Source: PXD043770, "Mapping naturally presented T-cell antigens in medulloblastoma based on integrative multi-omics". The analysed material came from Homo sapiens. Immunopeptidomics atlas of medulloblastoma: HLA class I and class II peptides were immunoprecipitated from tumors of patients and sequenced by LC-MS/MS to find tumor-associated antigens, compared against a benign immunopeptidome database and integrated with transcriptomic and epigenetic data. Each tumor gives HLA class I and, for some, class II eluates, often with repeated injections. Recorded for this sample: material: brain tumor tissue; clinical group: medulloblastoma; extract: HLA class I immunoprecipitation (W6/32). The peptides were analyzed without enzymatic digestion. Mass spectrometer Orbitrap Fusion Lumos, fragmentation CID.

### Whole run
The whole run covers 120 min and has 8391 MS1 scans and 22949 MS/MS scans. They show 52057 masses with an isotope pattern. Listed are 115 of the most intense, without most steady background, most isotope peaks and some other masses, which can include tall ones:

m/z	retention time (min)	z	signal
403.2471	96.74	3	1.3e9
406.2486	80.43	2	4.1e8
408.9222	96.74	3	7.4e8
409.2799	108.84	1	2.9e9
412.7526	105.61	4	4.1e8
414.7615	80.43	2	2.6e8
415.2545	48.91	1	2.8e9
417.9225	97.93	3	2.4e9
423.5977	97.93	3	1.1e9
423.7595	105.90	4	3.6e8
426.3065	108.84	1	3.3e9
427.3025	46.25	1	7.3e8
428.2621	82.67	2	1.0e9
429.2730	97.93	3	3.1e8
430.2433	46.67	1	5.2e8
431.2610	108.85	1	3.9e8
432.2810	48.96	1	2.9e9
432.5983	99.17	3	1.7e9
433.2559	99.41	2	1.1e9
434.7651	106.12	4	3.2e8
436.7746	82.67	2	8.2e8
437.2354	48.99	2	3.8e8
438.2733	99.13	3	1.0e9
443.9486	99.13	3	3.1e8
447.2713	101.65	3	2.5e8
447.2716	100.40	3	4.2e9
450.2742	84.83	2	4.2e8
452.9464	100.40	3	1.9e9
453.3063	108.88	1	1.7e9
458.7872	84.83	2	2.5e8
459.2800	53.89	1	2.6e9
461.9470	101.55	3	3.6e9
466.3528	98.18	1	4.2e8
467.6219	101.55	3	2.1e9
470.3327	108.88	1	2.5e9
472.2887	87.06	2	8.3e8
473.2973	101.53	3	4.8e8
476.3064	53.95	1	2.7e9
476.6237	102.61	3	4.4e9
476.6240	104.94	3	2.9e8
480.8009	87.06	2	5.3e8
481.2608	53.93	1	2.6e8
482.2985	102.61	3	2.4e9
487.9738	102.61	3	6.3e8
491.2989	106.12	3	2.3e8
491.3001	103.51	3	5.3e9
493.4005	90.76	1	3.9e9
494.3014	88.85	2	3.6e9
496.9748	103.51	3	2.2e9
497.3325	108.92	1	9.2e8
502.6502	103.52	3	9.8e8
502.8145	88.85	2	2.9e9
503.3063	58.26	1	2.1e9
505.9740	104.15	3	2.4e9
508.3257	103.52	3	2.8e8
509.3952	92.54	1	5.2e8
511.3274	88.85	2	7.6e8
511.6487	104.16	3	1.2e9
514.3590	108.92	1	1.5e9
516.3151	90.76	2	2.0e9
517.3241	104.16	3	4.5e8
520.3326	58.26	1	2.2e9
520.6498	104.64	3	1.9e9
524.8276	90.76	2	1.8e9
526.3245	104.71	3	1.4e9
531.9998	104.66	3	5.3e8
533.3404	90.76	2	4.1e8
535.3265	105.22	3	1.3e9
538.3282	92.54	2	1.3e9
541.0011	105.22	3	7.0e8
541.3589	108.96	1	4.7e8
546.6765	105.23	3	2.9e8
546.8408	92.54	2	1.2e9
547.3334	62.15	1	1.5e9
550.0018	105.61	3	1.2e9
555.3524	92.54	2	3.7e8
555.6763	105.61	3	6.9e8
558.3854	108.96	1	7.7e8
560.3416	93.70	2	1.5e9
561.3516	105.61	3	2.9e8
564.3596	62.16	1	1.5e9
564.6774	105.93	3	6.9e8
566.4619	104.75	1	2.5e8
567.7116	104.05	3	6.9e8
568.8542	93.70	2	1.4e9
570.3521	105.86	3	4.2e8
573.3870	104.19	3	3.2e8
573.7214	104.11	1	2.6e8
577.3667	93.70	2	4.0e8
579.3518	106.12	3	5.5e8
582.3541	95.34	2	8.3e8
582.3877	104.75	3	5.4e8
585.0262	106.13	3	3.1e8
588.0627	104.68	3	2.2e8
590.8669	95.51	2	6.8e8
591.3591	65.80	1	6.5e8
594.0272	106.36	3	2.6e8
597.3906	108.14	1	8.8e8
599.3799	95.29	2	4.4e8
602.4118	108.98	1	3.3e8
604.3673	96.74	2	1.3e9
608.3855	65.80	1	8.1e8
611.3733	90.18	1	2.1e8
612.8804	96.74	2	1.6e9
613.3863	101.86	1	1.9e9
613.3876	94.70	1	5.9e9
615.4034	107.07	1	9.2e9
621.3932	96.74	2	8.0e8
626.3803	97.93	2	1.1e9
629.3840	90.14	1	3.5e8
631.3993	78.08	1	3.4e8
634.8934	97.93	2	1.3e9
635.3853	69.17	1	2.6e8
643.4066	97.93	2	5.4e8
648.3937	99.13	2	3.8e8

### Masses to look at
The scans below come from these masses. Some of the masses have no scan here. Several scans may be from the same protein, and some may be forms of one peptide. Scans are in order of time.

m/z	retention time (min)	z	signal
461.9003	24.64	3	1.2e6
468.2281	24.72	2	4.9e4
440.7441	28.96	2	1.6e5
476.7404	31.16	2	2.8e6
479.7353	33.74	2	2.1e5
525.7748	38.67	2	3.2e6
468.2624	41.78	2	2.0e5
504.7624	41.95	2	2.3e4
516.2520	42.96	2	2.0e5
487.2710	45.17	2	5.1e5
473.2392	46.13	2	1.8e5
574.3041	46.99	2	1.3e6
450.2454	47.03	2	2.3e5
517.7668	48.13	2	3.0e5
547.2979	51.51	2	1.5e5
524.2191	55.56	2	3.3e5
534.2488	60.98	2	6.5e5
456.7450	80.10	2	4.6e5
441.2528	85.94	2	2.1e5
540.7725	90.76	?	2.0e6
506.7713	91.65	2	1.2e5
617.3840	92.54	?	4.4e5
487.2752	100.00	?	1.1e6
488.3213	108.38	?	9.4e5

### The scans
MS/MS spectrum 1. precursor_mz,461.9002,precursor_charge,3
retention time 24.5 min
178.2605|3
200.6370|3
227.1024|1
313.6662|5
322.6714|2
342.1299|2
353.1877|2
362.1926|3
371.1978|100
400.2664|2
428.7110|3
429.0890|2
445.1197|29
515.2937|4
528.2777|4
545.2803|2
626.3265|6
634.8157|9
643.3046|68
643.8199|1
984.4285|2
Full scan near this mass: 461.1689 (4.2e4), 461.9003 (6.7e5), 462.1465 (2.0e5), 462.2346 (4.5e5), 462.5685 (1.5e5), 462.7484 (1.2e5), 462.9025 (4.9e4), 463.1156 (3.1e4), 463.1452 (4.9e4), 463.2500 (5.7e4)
Peak labels: y3 +RKP = 400.2664, y3 2+ = 200.6370, y4 +D = 515.2937, y5 2+ +E = 322.6714, y6 2+ +P = 371.1978, y7 2+ +D = 428.7110, b4 = 528.2777, b5 +D = 643.3046, b8 +PED = 984.4285, b10 2+ +RK = 634.8157, y5-H2O = 626.3265, y5-H2O 2+ = 313.6662, y6-H2O 2+ = 362.1926, int PE = 227.1024, int EDP = 342.1299
Rank 1: REIEDPEDRKP
Confidence: almost certain
Not ruled out: -
Protein: Calnexin (CANX, P27824)

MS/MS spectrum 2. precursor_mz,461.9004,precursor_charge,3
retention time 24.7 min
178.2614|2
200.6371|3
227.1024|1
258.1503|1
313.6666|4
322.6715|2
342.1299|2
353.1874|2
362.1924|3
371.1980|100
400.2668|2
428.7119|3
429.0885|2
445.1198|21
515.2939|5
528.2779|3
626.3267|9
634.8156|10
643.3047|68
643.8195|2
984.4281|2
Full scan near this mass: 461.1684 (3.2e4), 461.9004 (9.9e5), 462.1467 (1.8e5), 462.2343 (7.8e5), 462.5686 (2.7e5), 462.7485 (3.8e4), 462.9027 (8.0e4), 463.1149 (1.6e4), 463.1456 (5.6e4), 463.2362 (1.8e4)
Same precursor as scan 1 and at about the same time. Recurring here: scan 1's b8, b10 2+, y3, y3 2+, y4, y5 2+, y6 2+ and y7 2+.
Peak labels: y3 +RKP = 400.2668, y3 2+ = 200.6371, y4 +D = 515.2939, y4 2+ = 258.1503, y5 2+ +E = 322.6715, y6 2+ +P = 371.1980, y7 2+ +D = 428.7119, b4 = 528.2779, b5 +D = 643.3047, b8 +PED = 984.4281, b10 2+ +RK = 634.8156, y5-H2O = 626.3267, y5-H2O 2+ = 313.6666, y6-H2O 2+ = 362.1924, int PE = 227.1024, int EDP = 342.1299
Rank 1: REIEDPEDRKP
Confidence: almost certain
Not ruled out: -
Protein: Calnexin (CANX, P27824)

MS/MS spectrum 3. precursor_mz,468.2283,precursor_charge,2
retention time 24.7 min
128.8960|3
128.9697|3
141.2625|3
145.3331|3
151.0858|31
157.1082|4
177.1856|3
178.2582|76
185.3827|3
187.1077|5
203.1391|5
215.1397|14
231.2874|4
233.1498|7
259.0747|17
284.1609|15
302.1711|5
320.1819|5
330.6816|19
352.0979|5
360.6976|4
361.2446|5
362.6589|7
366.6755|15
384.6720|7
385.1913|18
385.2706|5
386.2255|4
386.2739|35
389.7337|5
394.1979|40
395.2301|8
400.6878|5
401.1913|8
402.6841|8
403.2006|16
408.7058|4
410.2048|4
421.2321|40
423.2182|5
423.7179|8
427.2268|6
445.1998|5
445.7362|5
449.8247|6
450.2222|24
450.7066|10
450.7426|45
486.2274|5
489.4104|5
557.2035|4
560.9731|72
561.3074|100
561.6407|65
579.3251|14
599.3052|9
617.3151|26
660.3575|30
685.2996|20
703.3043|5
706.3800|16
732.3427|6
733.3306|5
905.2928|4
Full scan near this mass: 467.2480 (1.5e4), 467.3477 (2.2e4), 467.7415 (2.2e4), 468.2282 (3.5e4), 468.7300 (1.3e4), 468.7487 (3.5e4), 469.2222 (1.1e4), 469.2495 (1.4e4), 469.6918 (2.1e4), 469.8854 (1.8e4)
Peak labels: no ion series assigned
Rank 1: no reliable match

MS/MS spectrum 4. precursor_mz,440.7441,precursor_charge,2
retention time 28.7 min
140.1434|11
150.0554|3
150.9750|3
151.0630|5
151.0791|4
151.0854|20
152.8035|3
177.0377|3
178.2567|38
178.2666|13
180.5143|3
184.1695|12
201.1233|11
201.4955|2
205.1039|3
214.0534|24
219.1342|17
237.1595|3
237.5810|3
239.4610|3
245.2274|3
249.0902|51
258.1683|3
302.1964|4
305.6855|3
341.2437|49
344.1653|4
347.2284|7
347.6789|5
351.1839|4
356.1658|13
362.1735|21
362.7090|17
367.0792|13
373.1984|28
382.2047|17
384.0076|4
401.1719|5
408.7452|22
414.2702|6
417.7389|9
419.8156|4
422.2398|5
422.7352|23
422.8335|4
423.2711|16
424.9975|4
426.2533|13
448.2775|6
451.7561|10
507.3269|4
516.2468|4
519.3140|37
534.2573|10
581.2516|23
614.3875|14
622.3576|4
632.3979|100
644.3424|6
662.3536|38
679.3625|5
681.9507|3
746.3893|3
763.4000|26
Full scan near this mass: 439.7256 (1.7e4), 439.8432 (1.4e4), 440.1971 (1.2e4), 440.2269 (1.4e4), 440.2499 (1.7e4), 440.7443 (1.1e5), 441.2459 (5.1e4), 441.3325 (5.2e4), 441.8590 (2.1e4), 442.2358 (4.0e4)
Peak labels: y2 +TV = 219.1342, y3 +K = 347.2284, y4 +T = 448.2775, y5 +A = 519.3140, y6 +L = 632.3979, b2 +TM[Oxidation] = 249.0902, b3 +L = 362.1735, b5 +AT = 534.2573, b6 +K = 662.3536, b7 +T = 763.4000, b7 2+ = 382.2047, y2-H2O = 201.1233, y6-H2O = 614.3875, b3-H2O = 344.1653, b5-H2O = 516.2468, b6-H2O = 644.3424, b7-H2O 2+ = 373.1984, precursor-CH4SO 2+ = 408.7452, int LATK = 414.2702
Rank 1: TM[Oxidation]LATKTV
Confidence: almost certain
Not ruled out: -
Protein: Nuclear pore complex protein Nup214 (NUP214, P35658)

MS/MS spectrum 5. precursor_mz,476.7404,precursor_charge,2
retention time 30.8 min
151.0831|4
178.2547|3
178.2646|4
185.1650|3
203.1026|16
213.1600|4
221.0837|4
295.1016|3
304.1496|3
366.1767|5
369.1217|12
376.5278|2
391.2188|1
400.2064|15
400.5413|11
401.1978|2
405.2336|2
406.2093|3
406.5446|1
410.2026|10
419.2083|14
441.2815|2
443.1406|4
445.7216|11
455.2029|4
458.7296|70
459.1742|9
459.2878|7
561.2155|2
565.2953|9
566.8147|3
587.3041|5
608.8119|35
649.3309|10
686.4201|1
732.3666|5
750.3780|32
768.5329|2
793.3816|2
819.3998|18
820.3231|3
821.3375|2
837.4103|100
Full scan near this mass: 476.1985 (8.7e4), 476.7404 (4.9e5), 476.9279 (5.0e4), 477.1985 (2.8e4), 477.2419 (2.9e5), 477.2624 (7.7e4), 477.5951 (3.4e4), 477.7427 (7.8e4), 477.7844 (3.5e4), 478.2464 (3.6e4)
Peak labels: y2 +SP = 203.1026, y3 +T = 304.1496, y6 +PSV = 587.3041, b3 +VEH = 366.1767, b6 +PSV = 649.3309, b7 +T = 750.3780, b8 +S = 837.4103, b8 2+ = 419.2083, b7-H2O = 732.3666, b8-H2O = 819.3998, b8-H2O 2+ = 410.2026
Rank 1: VEHPSVTSP
Confidence: almost certain
Not ruled out: -
Protein: HLA class II histocompatibility antigen, DRB1 beta chain (HLA-DRB1, P01911) (or a close relative)

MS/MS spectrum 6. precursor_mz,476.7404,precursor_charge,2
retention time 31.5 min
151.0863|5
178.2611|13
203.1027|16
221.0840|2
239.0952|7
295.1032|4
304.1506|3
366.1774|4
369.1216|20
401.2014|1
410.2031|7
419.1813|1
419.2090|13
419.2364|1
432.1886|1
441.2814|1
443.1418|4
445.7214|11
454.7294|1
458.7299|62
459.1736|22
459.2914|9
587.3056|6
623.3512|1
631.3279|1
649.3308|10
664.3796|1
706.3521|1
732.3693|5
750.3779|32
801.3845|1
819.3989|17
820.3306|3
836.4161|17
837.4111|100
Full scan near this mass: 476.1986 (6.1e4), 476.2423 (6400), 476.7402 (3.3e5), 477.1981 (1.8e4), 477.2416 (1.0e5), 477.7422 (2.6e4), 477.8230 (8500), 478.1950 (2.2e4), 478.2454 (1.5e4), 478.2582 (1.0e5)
The same precursor as scan 5. Shared peaks include that scan's b3, b6, b7, b8, b8 2+, y2, y3 and y6.
Peak labels: y2 +SP = 203.1027, y3 +T = 304.1506, y6 +PSV = 587.3056, b3 +VEH = 366.1774, b6 +PSV = 649.3308, b7 +T = 750.3779, b8 +S = 837.4111, b8 2+ = 419.2090, y7-H2O = 706.3521, b7-H2O = 732.3693, b8-H2O = 819.3989, b8-H2O 2+ = 410.2031
Rank 1: VEHPSVTSP
Confidence: almost certain
Not ruled out: -
Protein: HLA class II histocompatibility antigen, DRB1 beta chain (HLA-DRB1, P01911) (or a close relative)

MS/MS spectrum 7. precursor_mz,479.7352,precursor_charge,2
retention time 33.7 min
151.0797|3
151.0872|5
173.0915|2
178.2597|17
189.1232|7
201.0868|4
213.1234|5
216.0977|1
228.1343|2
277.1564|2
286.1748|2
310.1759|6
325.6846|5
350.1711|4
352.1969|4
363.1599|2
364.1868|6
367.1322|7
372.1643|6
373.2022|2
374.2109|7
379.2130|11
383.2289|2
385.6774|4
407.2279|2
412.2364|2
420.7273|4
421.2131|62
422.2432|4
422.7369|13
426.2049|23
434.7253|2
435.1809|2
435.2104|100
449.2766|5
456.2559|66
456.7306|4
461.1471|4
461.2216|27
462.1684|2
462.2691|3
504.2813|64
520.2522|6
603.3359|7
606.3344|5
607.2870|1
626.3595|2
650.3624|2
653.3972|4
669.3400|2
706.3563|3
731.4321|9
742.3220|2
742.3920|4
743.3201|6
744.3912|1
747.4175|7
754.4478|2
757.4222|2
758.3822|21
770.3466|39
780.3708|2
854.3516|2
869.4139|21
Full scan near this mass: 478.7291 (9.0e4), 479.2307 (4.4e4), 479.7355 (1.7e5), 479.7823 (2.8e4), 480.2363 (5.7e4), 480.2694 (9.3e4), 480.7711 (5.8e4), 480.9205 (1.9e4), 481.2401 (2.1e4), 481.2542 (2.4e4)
Peak labels: y2 +VA = 189.1232, y6 = 758.3822, b2 +AE = 201.0868, b4 +YR = 520.2522, b5 +S = 607.2870, b6 +Y = 770.3466, b6 2+ = 385.6774, b7 +V = 869.4139, b7 2+ = 435.2104, b7-H2O 2+ = 426.2049, a2 = 173.0915, int SYV = 350.1711
Rank 1: AEYRSYVA
Confidence: almost certain
Not ruled out: -
Protein: Plexin-B3 (PLXNB3, Q9ULL4)
Probably co-isolated: KQQAPPPPP (2+, m/z 480.27): y2 = 213.1234, y3 = 310.1759, y4 = 407.2279, b4 = 456.2559, y5 = 504.2813, b6 = 650.3624, b7 = 747.4175

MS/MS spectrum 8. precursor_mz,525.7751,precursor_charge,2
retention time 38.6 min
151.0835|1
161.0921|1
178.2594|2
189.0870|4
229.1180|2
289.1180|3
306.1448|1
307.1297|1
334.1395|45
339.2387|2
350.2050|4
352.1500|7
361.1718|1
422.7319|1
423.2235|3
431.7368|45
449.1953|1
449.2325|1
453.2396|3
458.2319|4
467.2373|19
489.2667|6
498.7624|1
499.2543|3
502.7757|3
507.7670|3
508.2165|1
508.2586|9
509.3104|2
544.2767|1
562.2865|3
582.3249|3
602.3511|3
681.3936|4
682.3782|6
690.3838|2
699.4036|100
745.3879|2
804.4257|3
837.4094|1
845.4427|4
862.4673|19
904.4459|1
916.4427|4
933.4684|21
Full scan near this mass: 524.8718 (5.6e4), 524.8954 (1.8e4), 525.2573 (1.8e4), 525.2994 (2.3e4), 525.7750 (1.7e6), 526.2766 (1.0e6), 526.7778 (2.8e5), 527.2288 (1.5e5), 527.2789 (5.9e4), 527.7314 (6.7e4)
Peak labels: y3 +NEV = 361.1718, y4 +K = 489.2667, y5 +I = 602.3511, y6 +P = 699.4036, y6 2+ = 350.2050, y7 +Y = 862.4673, y7 2+ = 431.7368, b2 +ST = 189.0870, b3 +Y = 352.1500, b5 +PI = 562.2865, b6 +K = 690.3838, b7 +N = 804.4257, b8 +E = 933.4684, b8 2+ = 467.2373, y2-H2O = 229.1180, y6-H2O = 681.3936, y6-NH3 = 682.3782, y7-NH3 = 845.4427, y7-H2O 2+ = 422.7319, y7-NH3 2+ = 423.2235, b3-H2O = 334.1395, b5-H2O = 544.2767, b8-NH3 = 916.4427, b8-H2O 2+ = 458.2319, a2 = 161.0921, int PIK = 339.2387, int PIKNE = 582.3249
Rank 1: STYPIKNEV
Confidence: almost certain
Not ruled out: -
Protein: Dolichyl-diphosphooligosaccharide--protein glycosyltransferase subunit STT3A (STT3A, P46977)

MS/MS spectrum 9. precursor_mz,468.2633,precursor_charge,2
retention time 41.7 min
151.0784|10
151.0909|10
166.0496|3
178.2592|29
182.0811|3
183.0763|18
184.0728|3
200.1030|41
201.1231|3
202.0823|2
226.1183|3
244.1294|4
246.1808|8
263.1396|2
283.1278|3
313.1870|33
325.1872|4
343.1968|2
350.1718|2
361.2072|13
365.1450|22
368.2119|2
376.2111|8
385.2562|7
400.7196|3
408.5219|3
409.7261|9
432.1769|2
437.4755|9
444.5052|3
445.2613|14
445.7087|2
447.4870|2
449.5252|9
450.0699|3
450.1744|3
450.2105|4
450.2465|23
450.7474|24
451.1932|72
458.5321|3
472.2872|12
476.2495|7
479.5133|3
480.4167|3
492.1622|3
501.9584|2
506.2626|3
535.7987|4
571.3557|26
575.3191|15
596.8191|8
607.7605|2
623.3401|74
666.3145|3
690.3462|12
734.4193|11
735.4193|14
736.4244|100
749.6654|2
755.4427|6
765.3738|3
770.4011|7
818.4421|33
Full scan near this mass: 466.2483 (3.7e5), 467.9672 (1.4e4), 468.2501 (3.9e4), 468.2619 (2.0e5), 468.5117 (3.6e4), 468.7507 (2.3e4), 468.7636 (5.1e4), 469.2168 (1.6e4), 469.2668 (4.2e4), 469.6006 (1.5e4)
Peak labels: y2 +KV = 246.1808, y3 +D = 361.2072, y5 +YV = 623.3401, y6 +I = 736.4244, b2 +AQ = 200.1030, b3 +I = 313.1870, b4 +Y = 476.2495, b5 +V = 575.3191, b6 +D = 690.3462, b7 +K = 818.4421, b7 2+ = 409.7261, y3-H2O = 343.1968, b2-NH3 = 183.0763, b7-H2O 2+ = 400.7196, int DK = 244.1294, int YV = 263.1396, int YVDK = 506.2626
Rank 1: AQIYVDKV
Confidence: almost certain
Not ruled out: -
Protein: Interferon-induced protein with tetratricopeptide repeats 3 (IFIT3, O14879)
Probably co-isolated: NSYVSPRI (2+, m/z 468.25): b2 = 202.0823, b3 = 365.1450, y3 = 385.2562, y4 = 472.2872, y5 = 571.3557, y6 = 734.4193

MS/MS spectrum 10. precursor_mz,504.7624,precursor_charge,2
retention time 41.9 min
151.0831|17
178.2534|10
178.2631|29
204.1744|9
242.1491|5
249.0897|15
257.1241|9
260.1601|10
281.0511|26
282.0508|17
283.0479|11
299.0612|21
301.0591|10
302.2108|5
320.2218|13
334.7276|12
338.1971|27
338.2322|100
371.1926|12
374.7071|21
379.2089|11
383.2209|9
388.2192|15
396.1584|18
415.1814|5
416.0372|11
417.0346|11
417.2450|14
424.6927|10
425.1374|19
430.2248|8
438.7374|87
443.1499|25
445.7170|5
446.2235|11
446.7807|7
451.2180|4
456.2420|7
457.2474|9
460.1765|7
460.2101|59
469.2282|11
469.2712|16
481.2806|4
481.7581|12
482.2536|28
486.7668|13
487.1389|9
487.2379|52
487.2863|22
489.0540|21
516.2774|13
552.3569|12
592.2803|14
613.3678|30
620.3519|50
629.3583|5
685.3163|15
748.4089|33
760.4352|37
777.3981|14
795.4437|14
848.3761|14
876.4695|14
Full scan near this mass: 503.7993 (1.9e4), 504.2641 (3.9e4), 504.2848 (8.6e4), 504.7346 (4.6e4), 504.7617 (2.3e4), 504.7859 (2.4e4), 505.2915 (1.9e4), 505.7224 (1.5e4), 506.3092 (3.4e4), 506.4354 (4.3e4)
Peak labels: y4 = 417.2450, y6 +PV = 613.3678, y7 +F = 760.4352, b2 +TM[Oxidation] = 249.0897, b3 +F = 396.1584, b5 +PV = 592.2803, b7 +GK = 777.3981, b8 2+ +N = 446.2235
Rank 1: TM[Oxidation]FPVGKNV
Confidence: highly likely
Not ruled out: -
Protein: Complement component C7 (C7, P10643)

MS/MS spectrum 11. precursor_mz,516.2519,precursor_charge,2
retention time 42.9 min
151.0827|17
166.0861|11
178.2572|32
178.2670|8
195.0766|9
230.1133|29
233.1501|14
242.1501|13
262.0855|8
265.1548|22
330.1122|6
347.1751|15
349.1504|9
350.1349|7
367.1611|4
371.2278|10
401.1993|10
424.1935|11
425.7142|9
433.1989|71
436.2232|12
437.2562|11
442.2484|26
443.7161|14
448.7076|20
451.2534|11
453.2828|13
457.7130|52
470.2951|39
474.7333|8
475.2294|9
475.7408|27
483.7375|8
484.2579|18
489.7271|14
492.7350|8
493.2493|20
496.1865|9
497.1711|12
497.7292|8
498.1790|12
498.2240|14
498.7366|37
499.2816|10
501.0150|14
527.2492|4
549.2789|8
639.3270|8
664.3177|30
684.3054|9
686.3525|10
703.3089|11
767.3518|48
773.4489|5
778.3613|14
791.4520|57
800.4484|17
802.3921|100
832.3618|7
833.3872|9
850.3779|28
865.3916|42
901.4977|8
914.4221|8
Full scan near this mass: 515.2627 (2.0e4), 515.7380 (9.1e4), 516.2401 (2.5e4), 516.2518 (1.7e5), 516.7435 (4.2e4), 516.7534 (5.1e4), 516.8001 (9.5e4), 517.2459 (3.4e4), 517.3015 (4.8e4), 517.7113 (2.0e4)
Peak labels: y2 +FV = 265.1548, y5 +RAM[Oxidation] = 639.3270, y6 +Y = 802.3921, b2 +TQ = 230.1133, b4 +YR = 549.2789, b6 +AM[Oxidation] = 767.3518, b7 +F = 914.4221, b7 2+ = 457.7130, b7-H2O 2+ = 448.7076
Rank 1: TQYRAM[Oxidation]FV
Confidence: almost certain
Not ruled out: -
Protein: E2F-associated phosphoprotein (EAPP, Q56P03)

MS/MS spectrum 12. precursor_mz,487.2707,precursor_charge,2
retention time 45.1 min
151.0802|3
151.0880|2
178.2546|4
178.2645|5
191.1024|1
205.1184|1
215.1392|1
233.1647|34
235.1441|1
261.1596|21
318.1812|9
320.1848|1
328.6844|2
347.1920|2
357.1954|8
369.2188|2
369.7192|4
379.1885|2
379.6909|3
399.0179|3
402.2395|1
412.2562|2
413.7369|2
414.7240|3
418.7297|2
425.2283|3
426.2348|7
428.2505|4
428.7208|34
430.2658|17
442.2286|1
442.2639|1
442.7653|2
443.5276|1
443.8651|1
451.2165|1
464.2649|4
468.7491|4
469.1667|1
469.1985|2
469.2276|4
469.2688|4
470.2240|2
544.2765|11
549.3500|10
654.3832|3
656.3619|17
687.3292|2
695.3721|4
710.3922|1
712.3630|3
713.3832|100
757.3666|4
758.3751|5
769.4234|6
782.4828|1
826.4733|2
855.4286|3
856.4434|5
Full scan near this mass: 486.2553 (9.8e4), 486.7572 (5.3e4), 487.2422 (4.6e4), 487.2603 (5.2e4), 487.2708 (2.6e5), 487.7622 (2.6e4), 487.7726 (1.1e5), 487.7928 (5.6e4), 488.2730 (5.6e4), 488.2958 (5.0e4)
Peak labels: y2 +SV = 205.1184, y4 +PK = 430.2658, y6 +PE = 656.3619, y6 2+ = 328.6844, y7 +G = 713.3832, y7 2+ = 357.1954, y8 +L = 826.4733, y8 2+ = 413.7369, b2 +FL = 261.1596, b3 +G = 318.1812, b5 +PE = 544.2765, b7 +PK = 769.4234, y4-H2O = 412.2562, y7-H2O = 695.3721, a2 = 233.1647, int EPKS = 442.2286
Rank 1: FLGPEPKSV
Confidence: almost certain
Not ruled out: -
Protein: Lysosomal alpha-glucosidase (GAA, P10253)

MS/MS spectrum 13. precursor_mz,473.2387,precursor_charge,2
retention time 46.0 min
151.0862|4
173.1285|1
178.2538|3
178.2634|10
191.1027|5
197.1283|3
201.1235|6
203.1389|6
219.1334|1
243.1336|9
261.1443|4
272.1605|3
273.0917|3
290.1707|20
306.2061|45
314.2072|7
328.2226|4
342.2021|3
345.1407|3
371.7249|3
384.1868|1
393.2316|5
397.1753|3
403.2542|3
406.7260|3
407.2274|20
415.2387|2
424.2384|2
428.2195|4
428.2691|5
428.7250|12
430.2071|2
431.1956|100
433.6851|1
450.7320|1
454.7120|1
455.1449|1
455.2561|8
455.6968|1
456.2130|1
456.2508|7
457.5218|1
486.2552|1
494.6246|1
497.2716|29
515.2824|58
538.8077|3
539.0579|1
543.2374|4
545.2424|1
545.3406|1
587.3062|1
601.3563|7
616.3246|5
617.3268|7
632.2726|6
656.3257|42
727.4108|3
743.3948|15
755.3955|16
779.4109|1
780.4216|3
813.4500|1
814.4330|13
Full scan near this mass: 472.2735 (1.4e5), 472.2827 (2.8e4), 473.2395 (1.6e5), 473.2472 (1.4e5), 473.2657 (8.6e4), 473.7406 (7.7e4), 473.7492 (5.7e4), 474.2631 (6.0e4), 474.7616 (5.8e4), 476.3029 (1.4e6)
Peak labels: y4 = 431.1956, y5 +N = 545.2424, y6 +S = 632.2726, b2 +SL = 201.1235, b3 +I = 314.2072, b5 +SN = 515.2824, b8 +PPA = 780.4216, b5-H2O = 497.2716, a2 = 173.1285
Rank 1: SLISNPPAM[Oxidation]
Confidence: almost certain
Not ruled out: -
Protein: Nck-associated protein 1-like (NCKAP1L, P55160)
Probably co-isolated: SEQPTLVTA (2+, m/z 473.25): y2 = 191.1027, y3 = 290.1707, b3 = 345.1407, y4 = 403.2542, b5 = 543.2374, y6 = 601.3563, b6 = 656.3257, b7 = 755.3955

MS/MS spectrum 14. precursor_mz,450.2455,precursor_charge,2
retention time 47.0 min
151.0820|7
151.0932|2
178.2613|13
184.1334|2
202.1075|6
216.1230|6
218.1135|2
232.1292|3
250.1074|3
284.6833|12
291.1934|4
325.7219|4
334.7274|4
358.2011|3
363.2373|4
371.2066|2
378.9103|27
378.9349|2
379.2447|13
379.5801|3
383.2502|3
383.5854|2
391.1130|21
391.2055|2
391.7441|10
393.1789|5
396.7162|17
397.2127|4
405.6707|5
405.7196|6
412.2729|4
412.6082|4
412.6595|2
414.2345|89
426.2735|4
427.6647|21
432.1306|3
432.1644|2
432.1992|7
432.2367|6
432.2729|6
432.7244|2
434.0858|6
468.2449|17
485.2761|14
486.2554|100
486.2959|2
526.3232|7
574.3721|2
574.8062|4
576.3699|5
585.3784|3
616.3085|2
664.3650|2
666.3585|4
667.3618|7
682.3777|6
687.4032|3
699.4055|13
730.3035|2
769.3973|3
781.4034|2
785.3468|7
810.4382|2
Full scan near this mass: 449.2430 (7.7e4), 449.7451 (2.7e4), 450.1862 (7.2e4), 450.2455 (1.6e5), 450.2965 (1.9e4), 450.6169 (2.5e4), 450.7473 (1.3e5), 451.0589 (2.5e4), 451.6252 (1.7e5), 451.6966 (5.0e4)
Peak labels: y2 +QA = 218.1135, y4 +PV = 414.2345, y5 +A = 485.2761, y7 +TL = 699.4055, b5 = 486.2554, b7 +PV = 682.3777, b8 +Q = 810.4382, b4-H2O = 397.2127, b5-H2O = 468.2449, b7-H2O = 664.3650
Rank 1: AETLAPVQA
Confidence: almost certain
Not ruled out: -
Protein: WW domain-containing transcription regulator protein 1 (WWTR1, Q9GZV5)

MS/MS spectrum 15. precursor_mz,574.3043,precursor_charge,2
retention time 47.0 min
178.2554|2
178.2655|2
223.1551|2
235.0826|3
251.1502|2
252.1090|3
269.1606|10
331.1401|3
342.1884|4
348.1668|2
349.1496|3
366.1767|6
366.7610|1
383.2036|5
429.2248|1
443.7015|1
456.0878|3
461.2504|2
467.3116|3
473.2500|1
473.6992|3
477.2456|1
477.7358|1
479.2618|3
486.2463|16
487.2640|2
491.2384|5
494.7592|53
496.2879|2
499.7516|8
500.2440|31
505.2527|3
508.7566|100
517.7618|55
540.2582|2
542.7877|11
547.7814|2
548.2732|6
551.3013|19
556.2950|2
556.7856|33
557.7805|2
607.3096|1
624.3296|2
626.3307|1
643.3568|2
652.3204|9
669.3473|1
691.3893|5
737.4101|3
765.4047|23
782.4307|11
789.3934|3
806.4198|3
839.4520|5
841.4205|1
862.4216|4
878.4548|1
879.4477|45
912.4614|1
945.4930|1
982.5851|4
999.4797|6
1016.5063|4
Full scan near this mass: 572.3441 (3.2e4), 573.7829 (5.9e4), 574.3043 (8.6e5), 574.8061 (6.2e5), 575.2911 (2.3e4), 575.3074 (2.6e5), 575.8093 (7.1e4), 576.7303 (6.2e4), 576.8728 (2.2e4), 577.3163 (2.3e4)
Peak labels: y2 +HI = 269.1606, y3 +N = 383.2036, y4 +L = 496.2879, y5 +F = 643.3568, y6 +Y = 806.4198, b3 +GQR = 342.1884, b4 +Y = 505.2527, b5 +F = 652.3204, b6 +L = 765.4047, b7 +N = 879.4477, b8 +H = 1016.5063, b8 2+ = 508.7566, y2-H2O = 251.1502, y3-NH3 = 366.1767, y4-NH3 = 479.2618, y5-NH3 = 626.3307, y6-NH3 = 789.3934, y7-NH3 = 945.4930, y7-NH3 2+ = 473.2500, b7-NH3 = 862.4216, b8-NH3 = 999.4797, b8-H2O 2+ = 499.7516, b8-NH3 2+ = 500.2440, a5 = 624.3296, a6 = 737.4101, int NH = 252.1090
Rank 1: GQRYFLNHI
Confidence: almost certain
Not ruled out: -
Protein: WW domain-containing transcription regulator protein 1 (WWTR1, Q9GZV5) (or a close relative)

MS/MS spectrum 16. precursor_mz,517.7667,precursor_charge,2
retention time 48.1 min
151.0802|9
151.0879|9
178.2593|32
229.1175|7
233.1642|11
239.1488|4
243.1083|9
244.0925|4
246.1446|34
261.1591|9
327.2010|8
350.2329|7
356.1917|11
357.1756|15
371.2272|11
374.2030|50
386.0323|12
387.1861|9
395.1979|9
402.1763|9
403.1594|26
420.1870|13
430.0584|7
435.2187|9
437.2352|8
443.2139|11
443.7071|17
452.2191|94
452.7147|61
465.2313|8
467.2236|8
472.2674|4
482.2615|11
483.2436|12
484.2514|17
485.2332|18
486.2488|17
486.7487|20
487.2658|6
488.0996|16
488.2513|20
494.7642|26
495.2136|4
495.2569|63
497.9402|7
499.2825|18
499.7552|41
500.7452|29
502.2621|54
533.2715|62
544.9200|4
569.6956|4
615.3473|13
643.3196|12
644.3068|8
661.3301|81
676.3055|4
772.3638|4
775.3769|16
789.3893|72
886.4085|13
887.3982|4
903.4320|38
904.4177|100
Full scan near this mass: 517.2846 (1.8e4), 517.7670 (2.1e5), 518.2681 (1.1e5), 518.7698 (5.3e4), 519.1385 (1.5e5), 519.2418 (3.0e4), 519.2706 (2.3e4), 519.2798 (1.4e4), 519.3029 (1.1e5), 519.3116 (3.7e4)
Peak labels: y2 +NI = 246.1446, y3 +Q = 374.2030, y4 +Q = 502.2621, y5 +I = 615.3473, b3 +QQY = 420.1870, b4 +I = 533.2715, b5 +Q = 661.3301, b6 +Q = 789.3893, b7 +N = 903.4320, y2-NH3 = 229.1175, y3-H2O = 356.1917, y3-NH3 = 357.1756, y4-H2O = 484.2514, y4-NH3 = 485.2332, b3-H2O = 402.1763, b3-NH3 = 403.1594, b5-H2O = 643.3196, b5-NH3 = 644.3068, b6-NH3 = 772.3638, b7-NH3 = 886.4085
Rank 1: QQYIQQNI
Confidence: almost certain
Not ruled out: -
Protein: MOB-like protein phocein (MOB4, Q9Y3A3)

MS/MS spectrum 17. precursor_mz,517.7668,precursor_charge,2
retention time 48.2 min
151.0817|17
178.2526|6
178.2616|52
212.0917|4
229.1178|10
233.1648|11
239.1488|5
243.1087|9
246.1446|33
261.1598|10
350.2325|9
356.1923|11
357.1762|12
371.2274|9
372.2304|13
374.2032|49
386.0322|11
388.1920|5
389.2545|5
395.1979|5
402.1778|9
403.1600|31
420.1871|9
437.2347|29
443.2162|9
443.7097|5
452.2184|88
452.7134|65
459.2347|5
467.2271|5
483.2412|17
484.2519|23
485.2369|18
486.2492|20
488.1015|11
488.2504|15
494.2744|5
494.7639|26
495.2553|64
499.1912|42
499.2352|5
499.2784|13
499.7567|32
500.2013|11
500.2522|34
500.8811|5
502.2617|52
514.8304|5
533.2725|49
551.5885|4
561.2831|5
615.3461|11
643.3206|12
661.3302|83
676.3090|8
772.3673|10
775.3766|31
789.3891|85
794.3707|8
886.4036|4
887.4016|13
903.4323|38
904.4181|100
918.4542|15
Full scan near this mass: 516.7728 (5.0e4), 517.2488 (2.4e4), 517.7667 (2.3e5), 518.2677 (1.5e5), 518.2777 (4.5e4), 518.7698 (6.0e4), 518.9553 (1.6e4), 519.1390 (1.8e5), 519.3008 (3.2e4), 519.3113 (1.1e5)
Same precursor as scan 16 and at about the same time. Recurring here: that scan's b4, b5, b6, b7, y2, y3, y4 and y5.
Peak labels: y2 +NI = 246.1446, y3 +Q = 374.2032, y4 +Q = 502.2617, y5 +I = 615.3461, b3 +QQY = 420.1871, b4 +I = 533.2725, b5 +Q = 661.3302, b6 +Q = 789.3891, b7 +N = 903.4323, y2-NH3 = 229.1178, y3-H2O = 356.1923, y3-NH3 = 357.1762, y4-H2O = 484.2519, y4-NH3 = 485.2369, b3-H2O = 402.1778, b3-NH3 = 403.1600, b5-H2O = 643.3206, b6-NH3 = 772.3673, b7-NH3 = 886.4036
Rank 1: QQYIQQNI
Confidence: almost certain
Not ruled out: -
Protein: MOB-like protein phocein (MOB4, Q9Y3A3)

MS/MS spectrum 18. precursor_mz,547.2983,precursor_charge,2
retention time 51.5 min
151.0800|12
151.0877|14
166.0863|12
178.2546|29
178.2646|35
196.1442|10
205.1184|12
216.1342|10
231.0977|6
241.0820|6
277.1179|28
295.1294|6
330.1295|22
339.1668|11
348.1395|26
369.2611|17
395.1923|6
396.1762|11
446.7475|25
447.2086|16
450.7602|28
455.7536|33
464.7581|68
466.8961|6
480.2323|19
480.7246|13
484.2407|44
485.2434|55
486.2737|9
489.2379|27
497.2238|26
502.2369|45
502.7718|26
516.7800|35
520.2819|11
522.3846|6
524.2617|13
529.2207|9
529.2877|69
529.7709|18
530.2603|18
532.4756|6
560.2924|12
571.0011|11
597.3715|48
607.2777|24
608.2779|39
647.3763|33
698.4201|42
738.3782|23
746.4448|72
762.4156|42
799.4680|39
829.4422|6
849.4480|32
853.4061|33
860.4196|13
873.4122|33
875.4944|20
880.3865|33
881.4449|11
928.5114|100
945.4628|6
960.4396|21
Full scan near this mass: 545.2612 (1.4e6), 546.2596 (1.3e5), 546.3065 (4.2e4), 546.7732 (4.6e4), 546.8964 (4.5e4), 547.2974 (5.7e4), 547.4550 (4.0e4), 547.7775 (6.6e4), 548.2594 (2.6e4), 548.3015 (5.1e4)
Peak labels: y1 +F = 166.0863, y2 +E = 295.1294, y3 +T = 396.1762, y4 +T = 497.2238, y7 +REV = 881.4449, b3 +VLR = 369.2611, b5 +EV = 597.3715, b6 +T = 698.4201, b7 +T = 799.4680, b8 +E = 928.5114, b8 2+ = 464.7581, y2-H2O = 277.1179, b8-H2O 2+ = 455.7536
Rank 1: VLREVTTEF
Confidence: almost certain
Not ruled out: -
Protein: Filamin-C (FLNC, Q14315)

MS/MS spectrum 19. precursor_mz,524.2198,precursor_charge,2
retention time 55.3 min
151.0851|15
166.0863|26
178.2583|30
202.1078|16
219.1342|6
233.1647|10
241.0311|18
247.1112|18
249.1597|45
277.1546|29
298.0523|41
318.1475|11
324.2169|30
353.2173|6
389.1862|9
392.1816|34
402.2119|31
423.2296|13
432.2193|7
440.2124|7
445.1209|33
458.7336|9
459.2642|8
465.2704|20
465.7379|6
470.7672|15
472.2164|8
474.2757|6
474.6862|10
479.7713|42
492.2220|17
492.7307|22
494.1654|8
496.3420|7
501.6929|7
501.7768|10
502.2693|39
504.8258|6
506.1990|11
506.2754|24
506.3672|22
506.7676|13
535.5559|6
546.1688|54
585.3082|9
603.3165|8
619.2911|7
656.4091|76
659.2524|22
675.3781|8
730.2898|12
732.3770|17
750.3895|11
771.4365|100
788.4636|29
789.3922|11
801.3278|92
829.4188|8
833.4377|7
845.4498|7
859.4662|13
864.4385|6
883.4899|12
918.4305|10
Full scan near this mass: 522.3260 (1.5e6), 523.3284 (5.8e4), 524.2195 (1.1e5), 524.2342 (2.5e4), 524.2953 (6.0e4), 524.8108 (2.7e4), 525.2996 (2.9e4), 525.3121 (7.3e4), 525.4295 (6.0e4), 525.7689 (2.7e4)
Peak labels: no ion series assigned
Rank 1: no reliable match

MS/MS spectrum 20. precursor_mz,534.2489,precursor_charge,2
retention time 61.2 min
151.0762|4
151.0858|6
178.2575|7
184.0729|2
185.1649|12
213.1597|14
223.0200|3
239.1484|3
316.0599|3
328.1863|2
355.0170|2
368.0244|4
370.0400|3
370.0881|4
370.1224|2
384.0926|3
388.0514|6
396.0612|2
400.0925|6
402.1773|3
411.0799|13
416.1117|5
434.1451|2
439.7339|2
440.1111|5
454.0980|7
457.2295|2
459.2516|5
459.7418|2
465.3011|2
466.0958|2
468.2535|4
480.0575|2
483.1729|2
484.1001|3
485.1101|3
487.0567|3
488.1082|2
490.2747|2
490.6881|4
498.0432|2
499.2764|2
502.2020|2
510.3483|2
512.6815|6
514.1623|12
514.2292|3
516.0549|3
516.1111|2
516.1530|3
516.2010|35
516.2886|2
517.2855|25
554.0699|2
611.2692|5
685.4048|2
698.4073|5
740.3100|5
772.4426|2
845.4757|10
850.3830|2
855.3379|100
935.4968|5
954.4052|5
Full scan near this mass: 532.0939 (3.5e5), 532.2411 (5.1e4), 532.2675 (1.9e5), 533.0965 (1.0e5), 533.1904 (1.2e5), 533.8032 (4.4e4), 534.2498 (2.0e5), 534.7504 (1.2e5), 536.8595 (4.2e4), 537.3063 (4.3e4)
Peak labels: y5 = 611.2692, y6 +E = 740.3100, y7 +D = 855.3379, y8 +V = 954.4052, b2 +LV = 213.1597, b3 +D = 328.1863, b4 +E = 457.2295, a2 = 185.1649
Rank 1: LVDESDLYN
Confidence: more likely than not
Not ruled out: -
Protein: Ubiquitin-conjugating enzyme E2 R2 (UBE2R2, Q712K3), if the peptide is right

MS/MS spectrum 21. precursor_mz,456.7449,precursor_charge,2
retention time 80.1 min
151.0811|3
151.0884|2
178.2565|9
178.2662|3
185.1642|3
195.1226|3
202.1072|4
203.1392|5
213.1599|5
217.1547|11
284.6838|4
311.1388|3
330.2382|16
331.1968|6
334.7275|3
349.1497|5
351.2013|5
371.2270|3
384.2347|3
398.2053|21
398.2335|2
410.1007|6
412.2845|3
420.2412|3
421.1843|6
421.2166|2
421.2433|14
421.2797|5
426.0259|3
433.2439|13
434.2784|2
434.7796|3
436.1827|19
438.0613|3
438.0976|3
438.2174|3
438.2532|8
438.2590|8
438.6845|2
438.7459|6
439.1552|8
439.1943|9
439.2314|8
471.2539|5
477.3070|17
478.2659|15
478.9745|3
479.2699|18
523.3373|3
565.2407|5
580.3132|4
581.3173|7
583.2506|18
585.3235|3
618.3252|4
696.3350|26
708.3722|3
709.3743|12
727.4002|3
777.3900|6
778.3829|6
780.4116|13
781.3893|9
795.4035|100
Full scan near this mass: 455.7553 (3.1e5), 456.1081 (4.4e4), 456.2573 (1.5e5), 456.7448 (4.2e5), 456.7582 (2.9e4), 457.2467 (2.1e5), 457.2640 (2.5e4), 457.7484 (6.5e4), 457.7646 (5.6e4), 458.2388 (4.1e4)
Peak labels: y2 +VV = 217.1547, y3 +L = 330.2382, y4 +F = 477.3070, y6 +YS = 727.4002, b3 +GQY = 349.1497, b4 +S = 436.1827, b5 +F = 583.2506, b6 +L = 696.3350, b7 +V = 795.4035, b5-H2O = 565.2407, b7-H2O = 777.3900, b7-NH3 = 778.3829, int LV-CO = 185.1642, int LV = 213.1599
Rank 1: GQYSFLVV
Confidence: almost certain
Not ruled out: -
Protein: Nucleoporin NDC1 (NDC1, Q9BTX1)

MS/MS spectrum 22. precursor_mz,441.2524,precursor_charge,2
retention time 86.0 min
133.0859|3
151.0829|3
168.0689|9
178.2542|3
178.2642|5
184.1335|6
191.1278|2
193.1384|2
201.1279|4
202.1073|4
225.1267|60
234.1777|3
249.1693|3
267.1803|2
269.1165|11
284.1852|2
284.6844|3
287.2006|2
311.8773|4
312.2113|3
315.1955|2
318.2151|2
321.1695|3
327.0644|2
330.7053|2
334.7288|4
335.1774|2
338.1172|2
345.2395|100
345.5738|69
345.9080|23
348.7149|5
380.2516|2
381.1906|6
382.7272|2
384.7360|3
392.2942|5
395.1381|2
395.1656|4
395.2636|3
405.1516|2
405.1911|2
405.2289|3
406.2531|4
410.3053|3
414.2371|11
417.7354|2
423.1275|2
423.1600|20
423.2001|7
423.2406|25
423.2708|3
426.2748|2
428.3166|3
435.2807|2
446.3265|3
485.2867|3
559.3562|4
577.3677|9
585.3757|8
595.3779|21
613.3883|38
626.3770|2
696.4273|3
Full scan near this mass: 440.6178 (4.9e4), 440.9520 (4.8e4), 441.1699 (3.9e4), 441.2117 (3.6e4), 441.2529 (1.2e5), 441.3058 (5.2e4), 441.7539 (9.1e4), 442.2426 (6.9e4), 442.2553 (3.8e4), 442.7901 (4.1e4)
Peak labels: no ion series assigned
Rank 1: unidentified

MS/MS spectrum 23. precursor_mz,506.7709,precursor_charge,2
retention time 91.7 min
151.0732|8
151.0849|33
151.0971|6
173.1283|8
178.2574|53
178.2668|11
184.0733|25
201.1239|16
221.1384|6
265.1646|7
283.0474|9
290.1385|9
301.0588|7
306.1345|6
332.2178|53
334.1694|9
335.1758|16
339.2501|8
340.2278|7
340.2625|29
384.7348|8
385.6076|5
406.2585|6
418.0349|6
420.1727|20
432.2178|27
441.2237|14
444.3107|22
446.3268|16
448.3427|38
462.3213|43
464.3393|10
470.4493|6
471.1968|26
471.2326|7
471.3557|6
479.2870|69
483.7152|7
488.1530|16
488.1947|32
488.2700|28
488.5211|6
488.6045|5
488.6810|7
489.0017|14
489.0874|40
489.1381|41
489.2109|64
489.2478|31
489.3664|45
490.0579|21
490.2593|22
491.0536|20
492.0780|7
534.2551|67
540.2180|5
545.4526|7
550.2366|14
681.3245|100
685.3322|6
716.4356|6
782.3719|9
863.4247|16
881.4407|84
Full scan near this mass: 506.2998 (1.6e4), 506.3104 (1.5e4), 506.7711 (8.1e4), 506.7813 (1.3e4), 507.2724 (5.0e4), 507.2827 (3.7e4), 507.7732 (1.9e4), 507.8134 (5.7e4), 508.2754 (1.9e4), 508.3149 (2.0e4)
Peak labels: y3 +TVL = 332.2178, y4 +F = 479.2870, b5 = 534.2551, b6 +F = 681.3245, b7 +T = 782.3719, b8 +V = 881.4407, b8-H2O = 863.4247
Rank 1: VATDFFTVL
Confidence: more likely than not
Not ruled out: -
Protein: AP-5 complex subunit zeta-1 (AP5Z1, O43299), if the peptide is right

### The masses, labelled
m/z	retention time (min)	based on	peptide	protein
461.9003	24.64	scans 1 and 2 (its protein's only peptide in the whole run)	REIEDPEDRKP	CANX (rests on one peptide)
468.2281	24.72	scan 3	not assigned	-
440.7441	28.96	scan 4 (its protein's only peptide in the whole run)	TM[Oxidation]LATKTV	NUP214 (rests on one peptide)
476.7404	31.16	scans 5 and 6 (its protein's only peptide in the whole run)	VEHPSVTSP	HLA-DRB1 (or a close relative) (rests on one peptide)
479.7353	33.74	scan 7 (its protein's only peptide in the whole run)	AEYRSYVA	PLXNB3 (rests on one peptide)
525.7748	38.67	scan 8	STYPIKNEV	STT3A
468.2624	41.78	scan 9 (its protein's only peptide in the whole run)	AQIYVDKV	IFIT3 (rests on one peptide)
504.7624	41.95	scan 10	TM[Oxidation]FPVGKNV	C7
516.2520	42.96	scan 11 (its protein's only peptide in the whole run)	TQYRAM[Oxidation]FV	EAPP (rests on one peptide)
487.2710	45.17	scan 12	FLGPEPKSV	GAA
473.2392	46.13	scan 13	SLISNPPAM[Oxidation]	NCKAP1L
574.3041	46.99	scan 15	GQRYFLNHI	WWTR1 (or a close relative)
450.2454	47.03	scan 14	AETLAPVQA	WWTR1
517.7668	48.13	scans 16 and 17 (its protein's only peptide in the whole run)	QQYIQQNI	MOB4 (rests on one peptide)
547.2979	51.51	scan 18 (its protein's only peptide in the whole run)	VLREVTTEF	FLNC (rests on one peptide)
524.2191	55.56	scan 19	not assigned	-
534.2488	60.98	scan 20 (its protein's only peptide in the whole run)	LVDESDLYN (uncertain)	UBE2R2, if the peptide is right (rests on one peptide)
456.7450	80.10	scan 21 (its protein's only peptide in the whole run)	GQYSFLVV	NDC1 (rests on one peptide)
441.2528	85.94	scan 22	not assigned	-
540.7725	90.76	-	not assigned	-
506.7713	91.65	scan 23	VATDFFTVL (uncertain)	AP5Z1, if the peptide is right
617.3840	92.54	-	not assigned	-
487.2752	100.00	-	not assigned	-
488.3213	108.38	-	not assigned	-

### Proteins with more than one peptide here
- Scans 14 and 15: 2 peptides of WW domain-containing transcription regulator protein 1 (WWTR1, Q9GZV5). These scans cover residues 138-146 and 269-277 of its 400 residues. 1 of the peptides could also come from a close relative.